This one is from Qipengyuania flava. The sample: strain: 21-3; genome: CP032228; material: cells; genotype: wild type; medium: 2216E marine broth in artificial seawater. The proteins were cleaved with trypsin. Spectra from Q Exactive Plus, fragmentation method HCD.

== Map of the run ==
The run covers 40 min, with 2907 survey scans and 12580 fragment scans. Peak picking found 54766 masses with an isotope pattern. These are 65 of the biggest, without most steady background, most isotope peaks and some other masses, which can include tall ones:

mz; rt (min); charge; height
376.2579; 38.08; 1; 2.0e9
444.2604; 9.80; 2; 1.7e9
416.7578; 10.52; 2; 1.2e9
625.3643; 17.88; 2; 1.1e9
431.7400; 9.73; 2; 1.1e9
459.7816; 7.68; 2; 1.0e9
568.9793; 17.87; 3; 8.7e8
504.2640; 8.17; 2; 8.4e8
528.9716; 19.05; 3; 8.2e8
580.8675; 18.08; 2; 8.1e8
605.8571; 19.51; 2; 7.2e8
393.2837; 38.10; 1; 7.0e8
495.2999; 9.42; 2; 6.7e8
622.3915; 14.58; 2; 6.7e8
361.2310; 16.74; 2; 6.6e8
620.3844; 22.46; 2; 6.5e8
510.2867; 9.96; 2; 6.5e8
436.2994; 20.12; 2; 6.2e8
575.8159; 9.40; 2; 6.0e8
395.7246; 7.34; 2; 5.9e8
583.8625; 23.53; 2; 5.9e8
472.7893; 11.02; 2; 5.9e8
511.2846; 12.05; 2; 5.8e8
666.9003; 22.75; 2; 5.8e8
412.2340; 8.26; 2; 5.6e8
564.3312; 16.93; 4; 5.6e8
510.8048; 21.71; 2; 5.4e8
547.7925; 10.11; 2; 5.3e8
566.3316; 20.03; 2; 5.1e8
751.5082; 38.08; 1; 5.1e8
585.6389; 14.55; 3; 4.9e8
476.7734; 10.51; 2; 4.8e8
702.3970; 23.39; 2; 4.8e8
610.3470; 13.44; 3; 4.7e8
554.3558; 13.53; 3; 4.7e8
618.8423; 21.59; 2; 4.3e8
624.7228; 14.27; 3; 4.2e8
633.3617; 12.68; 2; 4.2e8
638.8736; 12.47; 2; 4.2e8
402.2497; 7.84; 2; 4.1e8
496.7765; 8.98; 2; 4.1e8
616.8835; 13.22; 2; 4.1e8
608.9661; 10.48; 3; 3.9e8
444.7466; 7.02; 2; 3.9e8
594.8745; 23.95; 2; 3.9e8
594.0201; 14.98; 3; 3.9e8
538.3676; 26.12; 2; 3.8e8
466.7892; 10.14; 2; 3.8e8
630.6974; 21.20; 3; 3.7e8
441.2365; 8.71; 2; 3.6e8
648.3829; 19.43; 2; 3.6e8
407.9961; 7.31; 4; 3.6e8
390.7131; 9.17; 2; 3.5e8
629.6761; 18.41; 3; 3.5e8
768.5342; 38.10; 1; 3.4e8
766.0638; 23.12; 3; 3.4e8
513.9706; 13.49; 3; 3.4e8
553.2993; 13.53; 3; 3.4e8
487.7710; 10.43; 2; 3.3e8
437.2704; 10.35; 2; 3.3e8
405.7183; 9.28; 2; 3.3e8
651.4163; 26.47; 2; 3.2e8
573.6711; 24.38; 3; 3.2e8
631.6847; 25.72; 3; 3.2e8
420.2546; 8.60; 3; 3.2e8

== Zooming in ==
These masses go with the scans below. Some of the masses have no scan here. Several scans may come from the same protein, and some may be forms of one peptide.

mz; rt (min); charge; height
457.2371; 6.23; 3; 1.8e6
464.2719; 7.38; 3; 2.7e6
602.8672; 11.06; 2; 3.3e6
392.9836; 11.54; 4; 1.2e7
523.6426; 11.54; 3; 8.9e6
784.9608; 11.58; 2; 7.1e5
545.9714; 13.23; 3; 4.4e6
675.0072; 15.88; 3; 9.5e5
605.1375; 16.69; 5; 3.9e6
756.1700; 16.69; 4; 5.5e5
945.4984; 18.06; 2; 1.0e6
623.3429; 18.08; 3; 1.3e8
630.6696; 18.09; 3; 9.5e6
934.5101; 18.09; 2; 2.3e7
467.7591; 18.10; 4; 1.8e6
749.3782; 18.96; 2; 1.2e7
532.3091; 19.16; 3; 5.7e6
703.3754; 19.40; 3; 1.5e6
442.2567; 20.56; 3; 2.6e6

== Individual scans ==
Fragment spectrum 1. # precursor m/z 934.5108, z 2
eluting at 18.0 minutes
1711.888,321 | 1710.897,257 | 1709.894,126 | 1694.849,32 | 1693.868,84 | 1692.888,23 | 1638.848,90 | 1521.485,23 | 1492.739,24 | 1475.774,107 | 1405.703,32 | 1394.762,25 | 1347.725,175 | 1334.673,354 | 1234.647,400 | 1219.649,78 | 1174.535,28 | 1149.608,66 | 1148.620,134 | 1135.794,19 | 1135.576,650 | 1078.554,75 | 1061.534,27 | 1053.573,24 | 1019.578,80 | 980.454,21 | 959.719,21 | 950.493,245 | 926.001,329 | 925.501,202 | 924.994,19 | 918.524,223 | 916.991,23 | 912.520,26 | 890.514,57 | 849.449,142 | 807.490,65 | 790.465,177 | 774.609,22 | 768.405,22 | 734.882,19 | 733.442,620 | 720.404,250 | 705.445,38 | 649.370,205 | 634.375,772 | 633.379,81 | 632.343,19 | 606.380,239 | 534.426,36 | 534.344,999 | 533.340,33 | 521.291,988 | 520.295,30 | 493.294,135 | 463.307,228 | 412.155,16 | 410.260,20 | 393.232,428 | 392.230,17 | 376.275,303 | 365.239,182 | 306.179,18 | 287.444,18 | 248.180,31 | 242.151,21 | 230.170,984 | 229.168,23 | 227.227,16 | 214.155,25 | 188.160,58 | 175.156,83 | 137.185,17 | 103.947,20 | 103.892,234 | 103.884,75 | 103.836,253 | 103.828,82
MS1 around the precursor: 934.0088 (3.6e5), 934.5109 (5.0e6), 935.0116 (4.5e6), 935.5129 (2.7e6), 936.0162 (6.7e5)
Fragment ions: 214.155 int. QI-CO; 230.170 intact tag; 242.151 int. QI; 365.239 a1; 376.275 y1; 393.232 b1; 463.307 y2; 493.294 a2; 521.291 b2; 534.344 y3; 606.380 a3; 632.343 y4-NH3; 634.375 b3; 649.370 y4; 705.445 a4; 720.404 y5; 733.442 b4; 790.465 b5; 849.449 y6; 918.524 b6; 925.501 p-H2O++; 926.001 p-NH3++; 950.493 y7; 1019.578 b7; 1061.534 y8-NH3; 1078.554 y8; 1135.576 y9; 1148.620 b8; 1219.649 b9; 1234.647 y10; 1334.673 b10; 1347.725 y11; 1405.703 b11; 1475.774 y12; 1492.739 b12
Peptide call: (+229.16)-YQIVGQTEADASK(+229.16) (very strong)

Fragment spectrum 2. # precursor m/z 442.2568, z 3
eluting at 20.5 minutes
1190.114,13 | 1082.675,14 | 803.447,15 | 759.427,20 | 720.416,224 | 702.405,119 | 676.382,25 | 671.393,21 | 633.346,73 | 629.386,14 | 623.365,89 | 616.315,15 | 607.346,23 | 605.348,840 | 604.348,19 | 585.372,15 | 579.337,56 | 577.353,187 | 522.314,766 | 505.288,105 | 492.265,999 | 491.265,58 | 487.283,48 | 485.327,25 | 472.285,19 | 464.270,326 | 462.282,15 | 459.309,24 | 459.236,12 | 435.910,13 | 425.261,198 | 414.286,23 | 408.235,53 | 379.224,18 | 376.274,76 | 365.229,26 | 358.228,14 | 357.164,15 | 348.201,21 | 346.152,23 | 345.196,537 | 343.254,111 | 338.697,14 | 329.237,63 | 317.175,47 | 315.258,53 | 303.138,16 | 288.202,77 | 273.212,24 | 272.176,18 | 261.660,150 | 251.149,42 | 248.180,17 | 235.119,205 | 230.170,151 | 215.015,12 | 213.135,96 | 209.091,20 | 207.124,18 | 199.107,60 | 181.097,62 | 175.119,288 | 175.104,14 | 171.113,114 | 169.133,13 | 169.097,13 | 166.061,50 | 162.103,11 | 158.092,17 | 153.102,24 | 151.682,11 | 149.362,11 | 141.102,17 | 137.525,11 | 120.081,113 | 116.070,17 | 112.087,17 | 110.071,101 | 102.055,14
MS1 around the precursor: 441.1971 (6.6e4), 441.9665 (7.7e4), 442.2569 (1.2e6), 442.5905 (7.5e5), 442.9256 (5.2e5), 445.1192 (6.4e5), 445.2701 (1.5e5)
Fragment ions: 110.071 imm. H; 112.087 imm. R-NH3; 120.081 imm. F; 158.092 y1-NH3; 171.113 int. PT-CO; 175.119 y1; 181.097 int. PT-H2O; 199.107 int. PT; 207.124 int. PH-CO; 213.135 y3++; 230.170 intact tag; 235.119 int. PH; 251.149 int. HL; 261.660 y4++; 288.202 y2; 345.196 b1; 348.201 int. PHL; 408.235 y3-NH3; 425.261 y3; 464.270 a2; 492.265 b2; 505.288 y4-NH3; 522.314 y4; 577.353 a3; 605.348 b3; 623.365 y5; 702.405 b4; 720.416 y6; 803.447 b5
Peptide call: (+229.16)-DFLPTPHLR (very strong)

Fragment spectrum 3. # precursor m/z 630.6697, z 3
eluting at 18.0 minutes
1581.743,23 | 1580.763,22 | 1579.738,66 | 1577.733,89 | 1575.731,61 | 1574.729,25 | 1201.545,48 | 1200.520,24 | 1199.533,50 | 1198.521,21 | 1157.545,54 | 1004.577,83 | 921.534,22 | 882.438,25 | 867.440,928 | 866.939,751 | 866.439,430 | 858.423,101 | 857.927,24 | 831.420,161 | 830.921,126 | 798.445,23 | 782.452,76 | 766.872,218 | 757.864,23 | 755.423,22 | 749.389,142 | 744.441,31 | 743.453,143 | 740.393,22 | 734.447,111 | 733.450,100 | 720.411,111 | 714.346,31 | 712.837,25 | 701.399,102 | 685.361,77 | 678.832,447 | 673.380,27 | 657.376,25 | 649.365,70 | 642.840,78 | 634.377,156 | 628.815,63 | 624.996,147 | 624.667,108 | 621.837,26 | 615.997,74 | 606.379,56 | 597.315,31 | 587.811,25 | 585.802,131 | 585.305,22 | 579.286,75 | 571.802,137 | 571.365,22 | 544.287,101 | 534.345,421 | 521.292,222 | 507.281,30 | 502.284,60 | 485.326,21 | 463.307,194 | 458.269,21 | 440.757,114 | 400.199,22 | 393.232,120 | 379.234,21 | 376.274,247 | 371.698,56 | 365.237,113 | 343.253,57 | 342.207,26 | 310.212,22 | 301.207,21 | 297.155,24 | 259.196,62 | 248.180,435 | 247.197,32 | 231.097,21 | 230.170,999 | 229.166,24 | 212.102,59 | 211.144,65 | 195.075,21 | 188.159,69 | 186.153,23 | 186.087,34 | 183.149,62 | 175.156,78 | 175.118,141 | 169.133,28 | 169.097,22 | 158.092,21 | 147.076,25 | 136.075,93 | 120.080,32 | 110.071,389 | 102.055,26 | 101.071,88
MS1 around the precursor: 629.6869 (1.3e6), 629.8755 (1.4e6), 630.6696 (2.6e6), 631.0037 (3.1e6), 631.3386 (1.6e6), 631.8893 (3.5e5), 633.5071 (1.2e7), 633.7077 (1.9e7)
Against scan 1, this peptide measures about 21.98 Da heavier. Recurring here: scan 1's b2, b3, b4, y1, y2, y3, y4 and y5. Shifted by that mass: scan 1's y9 to 1157.545.
Fragment ions: 101.071 imm. Q; 136.075 imm. Y; 230.170 intact tag; 365.237 a1; 376.274 y1; 393.232 b1; 463.307 y2; 521.292 b2; 534.345 y3; 579.286 y9++; 606.379 a3; 624.667 p-H2O+++; 624.996 p-NH3+++; 628.815 y10++; 634.377 b3; 649.365 y4; 685.361 y11++; 720.411 y5; 733.450 b4; 740.393 y12-H2O++; 749.389 y12++; 1157.545 y9
Peptide call: (+229.16)-YQIVGQTEADASK(+229.16) and a sodium ion in place of a proton (+21.982 Da), position not fixed by the fragments (strong)

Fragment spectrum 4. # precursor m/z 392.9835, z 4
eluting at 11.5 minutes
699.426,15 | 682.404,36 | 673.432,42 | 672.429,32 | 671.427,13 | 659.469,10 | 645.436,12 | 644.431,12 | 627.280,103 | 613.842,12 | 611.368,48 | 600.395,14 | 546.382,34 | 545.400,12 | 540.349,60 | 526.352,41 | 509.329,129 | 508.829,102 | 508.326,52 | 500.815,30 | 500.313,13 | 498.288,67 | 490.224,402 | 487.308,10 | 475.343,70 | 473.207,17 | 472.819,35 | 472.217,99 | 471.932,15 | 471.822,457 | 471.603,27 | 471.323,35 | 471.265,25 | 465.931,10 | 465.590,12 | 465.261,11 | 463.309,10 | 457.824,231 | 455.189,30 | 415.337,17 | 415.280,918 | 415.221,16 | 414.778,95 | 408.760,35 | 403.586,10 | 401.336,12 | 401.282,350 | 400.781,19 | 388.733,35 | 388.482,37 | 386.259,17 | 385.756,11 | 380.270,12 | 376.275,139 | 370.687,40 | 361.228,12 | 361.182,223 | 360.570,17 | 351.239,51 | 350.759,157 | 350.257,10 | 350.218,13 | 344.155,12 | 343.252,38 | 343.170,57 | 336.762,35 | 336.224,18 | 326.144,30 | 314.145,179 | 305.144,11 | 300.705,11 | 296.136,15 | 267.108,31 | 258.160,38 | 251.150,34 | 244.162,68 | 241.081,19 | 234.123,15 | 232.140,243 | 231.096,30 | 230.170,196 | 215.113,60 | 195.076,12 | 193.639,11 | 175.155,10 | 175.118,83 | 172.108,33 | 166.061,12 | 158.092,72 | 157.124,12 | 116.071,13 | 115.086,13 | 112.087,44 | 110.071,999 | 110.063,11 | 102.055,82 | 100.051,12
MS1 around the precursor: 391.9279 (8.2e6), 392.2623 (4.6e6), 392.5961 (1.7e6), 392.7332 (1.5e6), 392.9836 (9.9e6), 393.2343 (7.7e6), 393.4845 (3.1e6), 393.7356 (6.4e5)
Fragment ions: 102.055 imm. E; 110.071 imm. H; 112.087 imm. R-NH3; 158.092 y1-NH3; 175.118 y1; 215.113 y2-NH3; 230.170 intact tag; 232.140 y2; 251.150 int. LH; 267.108 int. HE; 305.144 y5-H2O++; 314.145 y5++; 343.170 y3-H2O; 343.252 b1; 344.155 y3-NH3; 350.759 b2++; 360.570 b5+++; 361.182 y3; 370.687 y6++; 388.482 p-H2O++++; 388.733 p-H2O++++ M+1; 403.586 b6+++; 415.280 b3++; 463.309 b4-NH3++; 471.822 b4++; 472.217 y4-H2O; 487.308 int. K(+229.16)E; 490.224 y4; 540.349 b5++; 613.842 y8++; 627.280 y5
Peptide call: (+229.16)-LK(+229.16)ELHEEGR (very strong)

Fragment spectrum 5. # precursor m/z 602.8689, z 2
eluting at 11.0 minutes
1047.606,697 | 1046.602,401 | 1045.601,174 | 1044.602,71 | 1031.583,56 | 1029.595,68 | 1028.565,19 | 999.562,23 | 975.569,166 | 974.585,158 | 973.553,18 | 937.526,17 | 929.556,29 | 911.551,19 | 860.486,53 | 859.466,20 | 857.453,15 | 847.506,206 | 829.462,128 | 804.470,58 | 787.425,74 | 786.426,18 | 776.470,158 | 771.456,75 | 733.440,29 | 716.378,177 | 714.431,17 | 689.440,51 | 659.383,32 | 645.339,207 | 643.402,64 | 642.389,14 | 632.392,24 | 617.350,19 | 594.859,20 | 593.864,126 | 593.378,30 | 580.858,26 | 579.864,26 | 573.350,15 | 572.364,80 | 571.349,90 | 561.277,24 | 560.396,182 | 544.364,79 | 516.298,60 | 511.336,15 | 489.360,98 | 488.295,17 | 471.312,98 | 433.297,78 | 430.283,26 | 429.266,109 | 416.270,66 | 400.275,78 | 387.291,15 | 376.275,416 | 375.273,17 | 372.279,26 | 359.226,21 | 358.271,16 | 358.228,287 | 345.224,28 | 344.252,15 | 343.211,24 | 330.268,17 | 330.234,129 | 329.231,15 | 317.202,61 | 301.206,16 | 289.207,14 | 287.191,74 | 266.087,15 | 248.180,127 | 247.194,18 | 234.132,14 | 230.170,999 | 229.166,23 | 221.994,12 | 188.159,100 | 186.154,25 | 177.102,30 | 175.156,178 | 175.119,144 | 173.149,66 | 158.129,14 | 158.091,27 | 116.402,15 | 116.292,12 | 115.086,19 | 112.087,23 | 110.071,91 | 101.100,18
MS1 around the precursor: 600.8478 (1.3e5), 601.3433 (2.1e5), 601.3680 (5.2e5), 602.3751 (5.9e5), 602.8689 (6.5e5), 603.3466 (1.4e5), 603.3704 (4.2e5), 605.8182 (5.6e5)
Fragment ions: 230.170 intact tag; 330.234 a1; 345.224 y4++; 358.228 b1; 376.275 y1; 429.266 b2; 489.360 y2; 516.298 b3; 560.396 y3; 593.864 p-H2O++; 617.350 a4; 645.339 b4; 689.440 y4; 716.378 b5; 776.470 y5; 829.462 b6; 847.506 y6
Peptide call: (+229.16)-QASEAIK(+229.16) (very strong)

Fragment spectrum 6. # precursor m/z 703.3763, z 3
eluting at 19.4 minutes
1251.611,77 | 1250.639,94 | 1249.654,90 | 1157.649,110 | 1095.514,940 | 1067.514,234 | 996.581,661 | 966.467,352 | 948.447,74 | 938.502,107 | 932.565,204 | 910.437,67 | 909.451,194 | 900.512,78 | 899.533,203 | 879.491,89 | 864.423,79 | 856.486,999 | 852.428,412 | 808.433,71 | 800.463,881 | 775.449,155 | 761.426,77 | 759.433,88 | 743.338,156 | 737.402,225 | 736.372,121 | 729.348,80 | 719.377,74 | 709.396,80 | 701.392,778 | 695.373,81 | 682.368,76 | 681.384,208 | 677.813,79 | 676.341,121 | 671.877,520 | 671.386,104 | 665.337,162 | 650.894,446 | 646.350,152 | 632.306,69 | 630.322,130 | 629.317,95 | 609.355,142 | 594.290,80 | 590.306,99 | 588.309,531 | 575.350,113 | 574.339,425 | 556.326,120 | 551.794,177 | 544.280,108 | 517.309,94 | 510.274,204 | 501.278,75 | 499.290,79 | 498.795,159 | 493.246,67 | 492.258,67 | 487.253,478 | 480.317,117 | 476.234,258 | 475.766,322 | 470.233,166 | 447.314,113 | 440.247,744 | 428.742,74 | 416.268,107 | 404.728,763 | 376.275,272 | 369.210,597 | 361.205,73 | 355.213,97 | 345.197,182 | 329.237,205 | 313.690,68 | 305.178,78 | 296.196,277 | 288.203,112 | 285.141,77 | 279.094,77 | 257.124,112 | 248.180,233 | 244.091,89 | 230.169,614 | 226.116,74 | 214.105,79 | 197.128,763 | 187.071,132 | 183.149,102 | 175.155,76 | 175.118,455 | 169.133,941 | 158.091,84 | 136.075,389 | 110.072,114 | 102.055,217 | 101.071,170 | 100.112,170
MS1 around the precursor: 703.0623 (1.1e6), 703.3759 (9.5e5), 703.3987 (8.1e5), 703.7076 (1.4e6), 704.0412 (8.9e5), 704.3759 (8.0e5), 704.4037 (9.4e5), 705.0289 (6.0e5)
Fragment ions: nothing assigned
Peptide call: not identified

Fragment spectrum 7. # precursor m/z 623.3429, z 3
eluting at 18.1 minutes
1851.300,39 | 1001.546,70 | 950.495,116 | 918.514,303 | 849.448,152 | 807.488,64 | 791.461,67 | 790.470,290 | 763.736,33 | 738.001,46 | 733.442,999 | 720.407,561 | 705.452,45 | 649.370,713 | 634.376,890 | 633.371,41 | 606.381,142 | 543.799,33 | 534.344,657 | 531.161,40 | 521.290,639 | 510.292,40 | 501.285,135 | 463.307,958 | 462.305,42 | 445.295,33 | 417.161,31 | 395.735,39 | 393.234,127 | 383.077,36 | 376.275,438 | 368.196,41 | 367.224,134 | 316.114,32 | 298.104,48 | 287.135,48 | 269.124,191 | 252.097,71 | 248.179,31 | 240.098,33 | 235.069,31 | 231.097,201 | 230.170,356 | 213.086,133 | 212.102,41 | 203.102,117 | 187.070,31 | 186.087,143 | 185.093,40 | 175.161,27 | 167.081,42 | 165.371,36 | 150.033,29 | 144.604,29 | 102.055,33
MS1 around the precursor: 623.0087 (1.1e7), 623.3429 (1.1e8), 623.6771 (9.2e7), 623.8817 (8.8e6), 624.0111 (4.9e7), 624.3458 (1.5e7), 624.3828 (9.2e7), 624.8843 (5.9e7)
The same neutral mass as scan 1, at another charge and at about the same time. The peaks in common include scan 1's b6, y1, y2, y3, y4, y5, y6 and y7.
Fragment ions: 102.055 imm. E; 186.087 int. GQ; 187.070 int. AD; 203.102 int. TE-CO; 213.086 int. TE-H2O; 230.170 intact tag; 231.097 int. TE; 269.124 int. GQT-H2O; 287.135 int. GQT; 298.104 int. EAD-H2O; 316.114 int. EAD; 376.275 y1; 393.234 b1; 417.161 int. TEAD; 445.295 y2-H2O; 463.307 y2; 521.290 b2; 534.344 y3; 606.381 a3; 634.376 b3; 649.370 y4; 705.452 a4; 720.407 y5; 733.442 b4; 790.470 b5; 849.448 y6; 918.514 b6; 950.495 y7
Peptide call: (+229.16)-YQIVGQTEADASK(+229.16) (very strong)

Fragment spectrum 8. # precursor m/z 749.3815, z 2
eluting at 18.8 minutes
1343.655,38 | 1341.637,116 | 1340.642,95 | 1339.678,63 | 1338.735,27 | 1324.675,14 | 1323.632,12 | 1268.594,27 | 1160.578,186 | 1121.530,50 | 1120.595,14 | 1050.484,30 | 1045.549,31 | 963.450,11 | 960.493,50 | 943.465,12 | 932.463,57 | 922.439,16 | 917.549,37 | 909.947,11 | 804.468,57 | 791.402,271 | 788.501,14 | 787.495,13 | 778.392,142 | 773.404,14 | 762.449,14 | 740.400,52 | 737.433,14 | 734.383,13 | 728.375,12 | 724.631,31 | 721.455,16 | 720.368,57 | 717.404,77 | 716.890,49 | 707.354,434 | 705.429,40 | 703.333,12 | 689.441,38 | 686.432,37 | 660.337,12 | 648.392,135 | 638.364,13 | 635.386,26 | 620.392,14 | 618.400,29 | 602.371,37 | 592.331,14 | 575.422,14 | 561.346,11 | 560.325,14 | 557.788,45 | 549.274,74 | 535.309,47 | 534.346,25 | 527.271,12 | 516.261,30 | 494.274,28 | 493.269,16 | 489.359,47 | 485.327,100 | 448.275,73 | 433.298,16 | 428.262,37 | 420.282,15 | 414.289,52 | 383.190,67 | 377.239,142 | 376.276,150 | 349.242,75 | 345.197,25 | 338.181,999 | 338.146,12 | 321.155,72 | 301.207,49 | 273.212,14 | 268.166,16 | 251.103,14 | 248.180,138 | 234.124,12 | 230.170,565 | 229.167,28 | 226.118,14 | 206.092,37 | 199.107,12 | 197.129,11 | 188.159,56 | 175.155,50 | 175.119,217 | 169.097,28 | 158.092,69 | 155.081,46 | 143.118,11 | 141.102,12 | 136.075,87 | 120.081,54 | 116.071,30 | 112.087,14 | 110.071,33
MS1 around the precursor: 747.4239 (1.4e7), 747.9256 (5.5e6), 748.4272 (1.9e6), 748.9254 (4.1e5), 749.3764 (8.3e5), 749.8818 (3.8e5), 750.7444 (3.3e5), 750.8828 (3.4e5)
Fragment ions: 112.087 imm. R-NH3; 120.081 imm. F; 136.075 imm. Y; 141.102 int. AP-CO; 155.081 int. PG; 158.092 y1-NH3; 169.097 int. AP; 175.119 y1; 226.118 int. APG; 230.170 intact tag; 268.166 int. PGI; 321.155 y2-NH3; 338.181 y2; 349.242 a1; 377.239 b1; 383.190 int. PGID; 420.282 a2; 448.275 b2; 535.309 b3; 592.331 b4; 703.333 y6-NH3; 707.354 b5; 720.368 y6; 778.392 b6; 791.402 y7; 932.463 b8; 963.450 y9; 1045.549 b9; 1050.484 y10; 1121.530 y11; 1160.578 b10; 1323.632 b11
Peptide call: (+229.16)-FASGDAPGIDYR (very strong)

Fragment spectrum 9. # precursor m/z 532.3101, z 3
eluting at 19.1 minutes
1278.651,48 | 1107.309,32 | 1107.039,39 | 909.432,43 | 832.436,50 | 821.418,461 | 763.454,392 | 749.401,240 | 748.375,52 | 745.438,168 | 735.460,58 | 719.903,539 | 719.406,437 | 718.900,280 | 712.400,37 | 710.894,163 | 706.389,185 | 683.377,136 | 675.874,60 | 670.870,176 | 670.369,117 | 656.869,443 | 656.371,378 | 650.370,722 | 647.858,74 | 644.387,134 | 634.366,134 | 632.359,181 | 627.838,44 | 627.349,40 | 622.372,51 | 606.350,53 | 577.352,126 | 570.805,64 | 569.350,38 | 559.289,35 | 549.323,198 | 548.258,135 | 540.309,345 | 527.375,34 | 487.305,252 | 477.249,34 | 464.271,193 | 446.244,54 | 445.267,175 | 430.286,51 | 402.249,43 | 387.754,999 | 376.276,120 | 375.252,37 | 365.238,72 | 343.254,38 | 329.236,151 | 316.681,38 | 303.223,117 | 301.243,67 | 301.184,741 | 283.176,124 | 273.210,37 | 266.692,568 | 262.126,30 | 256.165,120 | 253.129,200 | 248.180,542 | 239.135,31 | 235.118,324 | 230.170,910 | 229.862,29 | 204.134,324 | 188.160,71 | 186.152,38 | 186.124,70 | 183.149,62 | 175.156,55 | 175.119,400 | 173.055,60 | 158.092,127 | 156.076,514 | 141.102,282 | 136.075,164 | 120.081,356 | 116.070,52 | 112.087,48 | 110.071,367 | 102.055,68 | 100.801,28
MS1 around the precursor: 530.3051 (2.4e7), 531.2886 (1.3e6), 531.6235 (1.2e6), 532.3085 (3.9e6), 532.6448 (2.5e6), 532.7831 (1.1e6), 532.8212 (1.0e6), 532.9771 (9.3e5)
Fragment ions: 102.055 imm. E; 112.087 imm. R-NH3; 136.075 imm. Y; 158.092 y1-NH3; 175.119 y1; 230.170 intact tag; 266.692 y2++; 273.210 a1; 387.754 y4++; 445.267 y5++; 464.271 b2; 577.352 b3; 644.387 y3-NH3; 647.858 y8++; 706.389 b4; 821.418 b5
Peptide call: (+229.16)-AYIEDLEK(+229.16)R (strong)

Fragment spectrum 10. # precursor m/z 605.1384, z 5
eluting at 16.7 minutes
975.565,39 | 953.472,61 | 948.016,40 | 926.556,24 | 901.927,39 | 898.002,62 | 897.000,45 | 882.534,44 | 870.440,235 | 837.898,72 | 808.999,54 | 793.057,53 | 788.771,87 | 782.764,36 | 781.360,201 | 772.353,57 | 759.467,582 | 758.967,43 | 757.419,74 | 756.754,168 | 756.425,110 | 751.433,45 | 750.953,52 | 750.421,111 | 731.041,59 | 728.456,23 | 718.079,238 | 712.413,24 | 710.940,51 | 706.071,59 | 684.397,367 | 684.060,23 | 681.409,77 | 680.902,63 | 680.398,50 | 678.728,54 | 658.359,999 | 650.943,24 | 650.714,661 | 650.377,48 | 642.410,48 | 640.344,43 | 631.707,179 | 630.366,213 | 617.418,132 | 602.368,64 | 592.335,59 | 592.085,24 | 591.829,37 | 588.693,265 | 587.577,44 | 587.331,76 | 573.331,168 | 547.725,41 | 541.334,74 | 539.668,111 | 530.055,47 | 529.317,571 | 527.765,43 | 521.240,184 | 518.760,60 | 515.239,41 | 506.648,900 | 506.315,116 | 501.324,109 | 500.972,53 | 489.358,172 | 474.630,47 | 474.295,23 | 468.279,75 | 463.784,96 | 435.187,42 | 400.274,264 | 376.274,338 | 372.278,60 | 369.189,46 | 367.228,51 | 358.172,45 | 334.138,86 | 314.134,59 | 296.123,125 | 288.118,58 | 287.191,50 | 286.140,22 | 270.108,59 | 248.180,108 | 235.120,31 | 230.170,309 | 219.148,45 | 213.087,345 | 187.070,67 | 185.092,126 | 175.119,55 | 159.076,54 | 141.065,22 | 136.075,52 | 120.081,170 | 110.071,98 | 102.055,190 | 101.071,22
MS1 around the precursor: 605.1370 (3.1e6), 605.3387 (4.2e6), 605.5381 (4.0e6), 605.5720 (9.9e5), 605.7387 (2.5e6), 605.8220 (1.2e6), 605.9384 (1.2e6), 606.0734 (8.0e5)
Fragment ions: 102.055 imm. E; 110.071 imm. H; 120.081 imm. F; 141.065 int. TG-H2O; 159.076 int. TG; 185.092 int. PD-CO; 187.070 int. GE; 213.087 int. PD; 230.170 intact tag; 235.120 int. PH; 270.108 int. TGE-H2O; 287.191 b1; 288.118 int. TGE; 296.123 int. PDT-H2O; 314.134 int. PDT; 334.138 int. GEF; 372.278 a2; 376.274 y1; 400.274 b2; 435.187 int. TGEF; 463.784 y6++; 474.295 y8+++; 501.324 a3; 506.648 y9+++; 529.317 b3; 539.668 y10+++; 588.693 y11+++; 602.368 y3; 630.366 a4; 631.707 y12+++; 640.344 b4-H2O; 642.410 y7++; 650.714 y13+++; 658.359 b4; 684.397 y14+++; 710.940 y8++; 718.079 y15+++; 750.953 y9-NH3++; 756.425 y16+++; 756.754 y16+++ M+1; 759.467 y9++; 788.771 y17+++; 808.999 y10++; 870.440 b6; 882.534 y11++; 926.556 y6; 953.472 b7-H2O; 975.565 y13++
Peptide call: (+229.16)-GLEEPDTTGEFVPHK(+229.16)PARPEK(+229.16) (very strong)

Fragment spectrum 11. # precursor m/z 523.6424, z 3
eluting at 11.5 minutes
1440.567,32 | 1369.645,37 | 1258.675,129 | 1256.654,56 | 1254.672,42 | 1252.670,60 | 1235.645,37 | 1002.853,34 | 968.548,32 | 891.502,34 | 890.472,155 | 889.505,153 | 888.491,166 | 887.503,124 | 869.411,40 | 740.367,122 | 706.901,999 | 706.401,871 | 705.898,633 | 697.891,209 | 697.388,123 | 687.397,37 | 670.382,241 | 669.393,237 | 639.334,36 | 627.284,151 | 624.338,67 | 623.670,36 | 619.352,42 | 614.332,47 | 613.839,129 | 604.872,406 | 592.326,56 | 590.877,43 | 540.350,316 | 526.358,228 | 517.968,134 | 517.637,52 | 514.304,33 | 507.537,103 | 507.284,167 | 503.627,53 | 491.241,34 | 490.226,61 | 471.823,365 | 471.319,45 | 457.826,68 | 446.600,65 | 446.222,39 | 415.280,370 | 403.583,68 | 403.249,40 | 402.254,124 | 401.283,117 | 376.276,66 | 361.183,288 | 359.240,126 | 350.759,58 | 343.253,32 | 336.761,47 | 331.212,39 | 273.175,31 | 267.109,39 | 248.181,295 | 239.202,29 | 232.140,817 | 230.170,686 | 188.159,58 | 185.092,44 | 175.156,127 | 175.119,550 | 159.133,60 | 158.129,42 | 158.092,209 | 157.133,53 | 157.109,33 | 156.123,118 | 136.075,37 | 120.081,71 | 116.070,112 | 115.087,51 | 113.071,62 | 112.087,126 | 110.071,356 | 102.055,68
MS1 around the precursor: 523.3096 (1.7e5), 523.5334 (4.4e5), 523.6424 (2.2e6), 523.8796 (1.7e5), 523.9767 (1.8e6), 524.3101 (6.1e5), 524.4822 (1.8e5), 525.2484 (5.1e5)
The same neutral mass as scan 4, at another charge and at about the same time. Recurring here: that scan's b4++, b5++, y1, y2, y3, y4, y5 and y8++.
Fragment ions: 102.055 imm. E; 110.071 imm. H; 112.087 imm. R-NH3; 157.109 y1-H2O; 158.092 y1-NH3; 175.119 y1; 230.170 intact tag; 232.140 y2; 343.253 b1; 350.759 b2++; 361.183 y3; 415.280 b3++; 471.823 b4++; 490.226 y4; 517.637 p-H2O+++; 517.968 p-NH3+++; 540.350 b5++; 604.872 b6++; 613.839 y8++; 627.284 y5; 669.393 b7++; 740.367 y6; 869.411 y7
Peptide call: (+229.16)-LK(+229.16)ELHEEGR (very strong)

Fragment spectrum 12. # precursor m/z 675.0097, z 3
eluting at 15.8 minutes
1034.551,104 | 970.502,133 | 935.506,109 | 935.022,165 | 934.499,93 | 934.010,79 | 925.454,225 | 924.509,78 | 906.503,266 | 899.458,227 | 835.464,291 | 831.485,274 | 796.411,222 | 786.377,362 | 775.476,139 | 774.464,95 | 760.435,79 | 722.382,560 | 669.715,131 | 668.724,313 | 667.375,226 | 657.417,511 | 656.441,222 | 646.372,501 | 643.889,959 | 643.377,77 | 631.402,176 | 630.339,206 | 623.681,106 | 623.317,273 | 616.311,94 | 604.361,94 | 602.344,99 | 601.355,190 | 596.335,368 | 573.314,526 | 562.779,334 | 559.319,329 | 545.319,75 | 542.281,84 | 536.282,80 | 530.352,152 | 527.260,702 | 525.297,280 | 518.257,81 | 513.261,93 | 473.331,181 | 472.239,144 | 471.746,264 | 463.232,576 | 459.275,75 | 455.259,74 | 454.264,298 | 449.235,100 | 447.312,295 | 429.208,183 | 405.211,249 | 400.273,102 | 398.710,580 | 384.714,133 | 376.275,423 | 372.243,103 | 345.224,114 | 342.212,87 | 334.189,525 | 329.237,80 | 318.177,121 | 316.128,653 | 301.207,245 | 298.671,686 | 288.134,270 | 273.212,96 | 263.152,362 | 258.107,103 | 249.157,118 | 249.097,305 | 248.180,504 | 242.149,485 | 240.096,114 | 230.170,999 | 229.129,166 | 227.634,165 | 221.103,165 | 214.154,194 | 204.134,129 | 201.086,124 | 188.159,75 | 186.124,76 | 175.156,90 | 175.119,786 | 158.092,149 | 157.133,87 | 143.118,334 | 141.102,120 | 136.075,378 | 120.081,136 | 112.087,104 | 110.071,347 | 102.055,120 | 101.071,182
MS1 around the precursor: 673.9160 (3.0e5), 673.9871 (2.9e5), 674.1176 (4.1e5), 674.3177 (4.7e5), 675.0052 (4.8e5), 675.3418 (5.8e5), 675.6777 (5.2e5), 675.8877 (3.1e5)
Fragment ions: 101.071 imm. Q; 102.055 imm. E; 110.071 imm. H; 112.087 imm. R-NH3; 136.075 imm. Y; 158.092 y1-NH3; 175.119 y1; 227.634 b2++; 230.170 intact tag; 263.152 b3++; 298.671 b4++; 334.189 b5++; 398.710 b6++; 454.264 b2; 463.232 b7++; 518.257 b8-H2O++; 525.297 b3; 527.260 b8++; 536.282 y4; 559.319 y5-CH4SO; 562.779 b9++; 596.335 b4; 623.317 y5; 667.375 b5; 722.382 y6-CH4SO; 786.377 y6; 796.411 b6; 835.464 y7-CH4SO; 899.458 y7; 906.503 y8-CH4SO; 925.454 b7; 970.502 y8
Peptide call: (+229.16)-SHAAAEEQALYSTM(+15.99)LR (very strong)

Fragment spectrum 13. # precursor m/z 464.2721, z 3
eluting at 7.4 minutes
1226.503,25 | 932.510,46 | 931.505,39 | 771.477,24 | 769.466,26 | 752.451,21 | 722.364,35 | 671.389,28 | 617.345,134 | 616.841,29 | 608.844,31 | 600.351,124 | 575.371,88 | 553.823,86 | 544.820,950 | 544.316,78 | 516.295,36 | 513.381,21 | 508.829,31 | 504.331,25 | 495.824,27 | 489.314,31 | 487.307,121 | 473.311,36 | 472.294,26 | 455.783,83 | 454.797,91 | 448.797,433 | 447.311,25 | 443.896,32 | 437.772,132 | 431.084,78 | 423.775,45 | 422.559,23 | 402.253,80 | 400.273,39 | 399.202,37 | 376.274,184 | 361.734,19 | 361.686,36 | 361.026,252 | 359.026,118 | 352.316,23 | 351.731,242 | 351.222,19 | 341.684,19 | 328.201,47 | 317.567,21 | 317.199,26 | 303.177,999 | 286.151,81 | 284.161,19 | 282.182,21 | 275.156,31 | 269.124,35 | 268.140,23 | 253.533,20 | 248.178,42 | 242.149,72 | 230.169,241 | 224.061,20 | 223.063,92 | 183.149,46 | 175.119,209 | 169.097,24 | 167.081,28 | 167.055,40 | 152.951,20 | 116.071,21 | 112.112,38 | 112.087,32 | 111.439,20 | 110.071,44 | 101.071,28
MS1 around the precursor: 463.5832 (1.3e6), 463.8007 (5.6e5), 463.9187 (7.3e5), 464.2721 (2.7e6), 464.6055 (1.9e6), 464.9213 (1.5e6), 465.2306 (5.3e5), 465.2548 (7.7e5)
Fragment ions: 101.071 imm. Q; 112.087 imm. R-NH3; 175.119 y1; 230.169 intact tag; 286.151 y2-NH3; 303.177 y2; 351.731 b2++; 402.253 b3++; 437.772 b4++; 487.307 b5++; 544.820 b6++; 608.844 b7++
Peptide call: (+229.16)-K(+229.16)DTAVDQR (moderate)

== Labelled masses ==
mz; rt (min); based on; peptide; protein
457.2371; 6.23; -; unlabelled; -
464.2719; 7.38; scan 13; (+229.16)-K(+229.16)DTAVDQR (uncertain); uvrB, if the peptide is right
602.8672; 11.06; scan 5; (+229.16)-QASEAIK(+229.16); uvrB
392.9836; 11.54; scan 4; (+229.16)-LK(+229.16)ELHEEGR; uvrB
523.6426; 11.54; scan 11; (+229.16)-LK(+229.16)ELHEEGR; uvrB
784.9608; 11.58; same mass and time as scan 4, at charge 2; (+229.16)-LK(+229.16)ELHEEGR; uvrB
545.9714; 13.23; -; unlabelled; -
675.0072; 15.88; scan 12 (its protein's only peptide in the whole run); (+229.16)-SHAAAEEQALYSTM(+15.99)LR; Hemerythrin (A0A3T1CI34) (rests on one peptide)
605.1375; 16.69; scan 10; (+229.16)-GLEEPDTTGEFVPHK(+229.16)PARPEK(+229.16); uvrB
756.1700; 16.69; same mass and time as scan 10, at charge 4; (+229.16)-GLEEPDTTGEFVPHK(+229.16)PARPEK(+229.16); uvrB
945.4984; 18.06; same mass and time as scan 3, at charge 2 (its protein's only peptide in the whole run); (+229.16)-YQIVGQTEADASK(+229.16) with a sodium ion in place of a proton (+21.982 Da) (unlocalised); greA (rests on one peptide)
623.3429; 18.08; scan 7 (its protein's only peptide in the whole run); (+229.16)-YQIVGQTEADASK(+229.16); greA (rests on one peptide)
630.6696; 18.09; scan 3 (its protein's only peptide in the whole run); (+229.16)-YQIVGQTEADASK(+229.16), carrying a sodium ion in place of a proton (+21.982 Da) at an undetermined site; greA (rests on one peptide)
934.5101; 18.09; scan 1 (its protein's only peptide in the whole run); (+229.16)-YQIVGQTEADASK(+229.16); greA (rests on one peptide)
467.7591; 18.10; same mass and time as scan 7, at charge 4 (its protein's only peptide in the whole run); (+229.16)-YQIVGQTEADASK(+229.16); greA (rests on one peptide)
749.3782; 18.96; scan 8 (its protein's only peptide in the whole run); (+229.16)-FASGDAPGIDYR; VOC family protein (A0A5P6NAZ9) (rests on one peptide)
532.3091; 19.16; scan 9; (+229.16)-AYIEDLEK(+229.16)R; uvrB
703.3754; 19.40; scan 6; unlabelled; -
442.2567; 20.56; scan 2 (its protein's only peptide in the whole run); (+229.16)-DFLPTPHLR; Lycopene cyclase (A0A3T1CGC6) (rests on one peptide)

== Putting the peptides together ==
- Scans 4, 5, 9, 10 and 11: 4 peptides of UvrABC system protein B (uvrB, A0A222ETB3, Qipengyuania flava). These scans cover residues 9-29, 289-295, 302-310 and 656-664 of its 731 residues. Scan 13 may belong here too.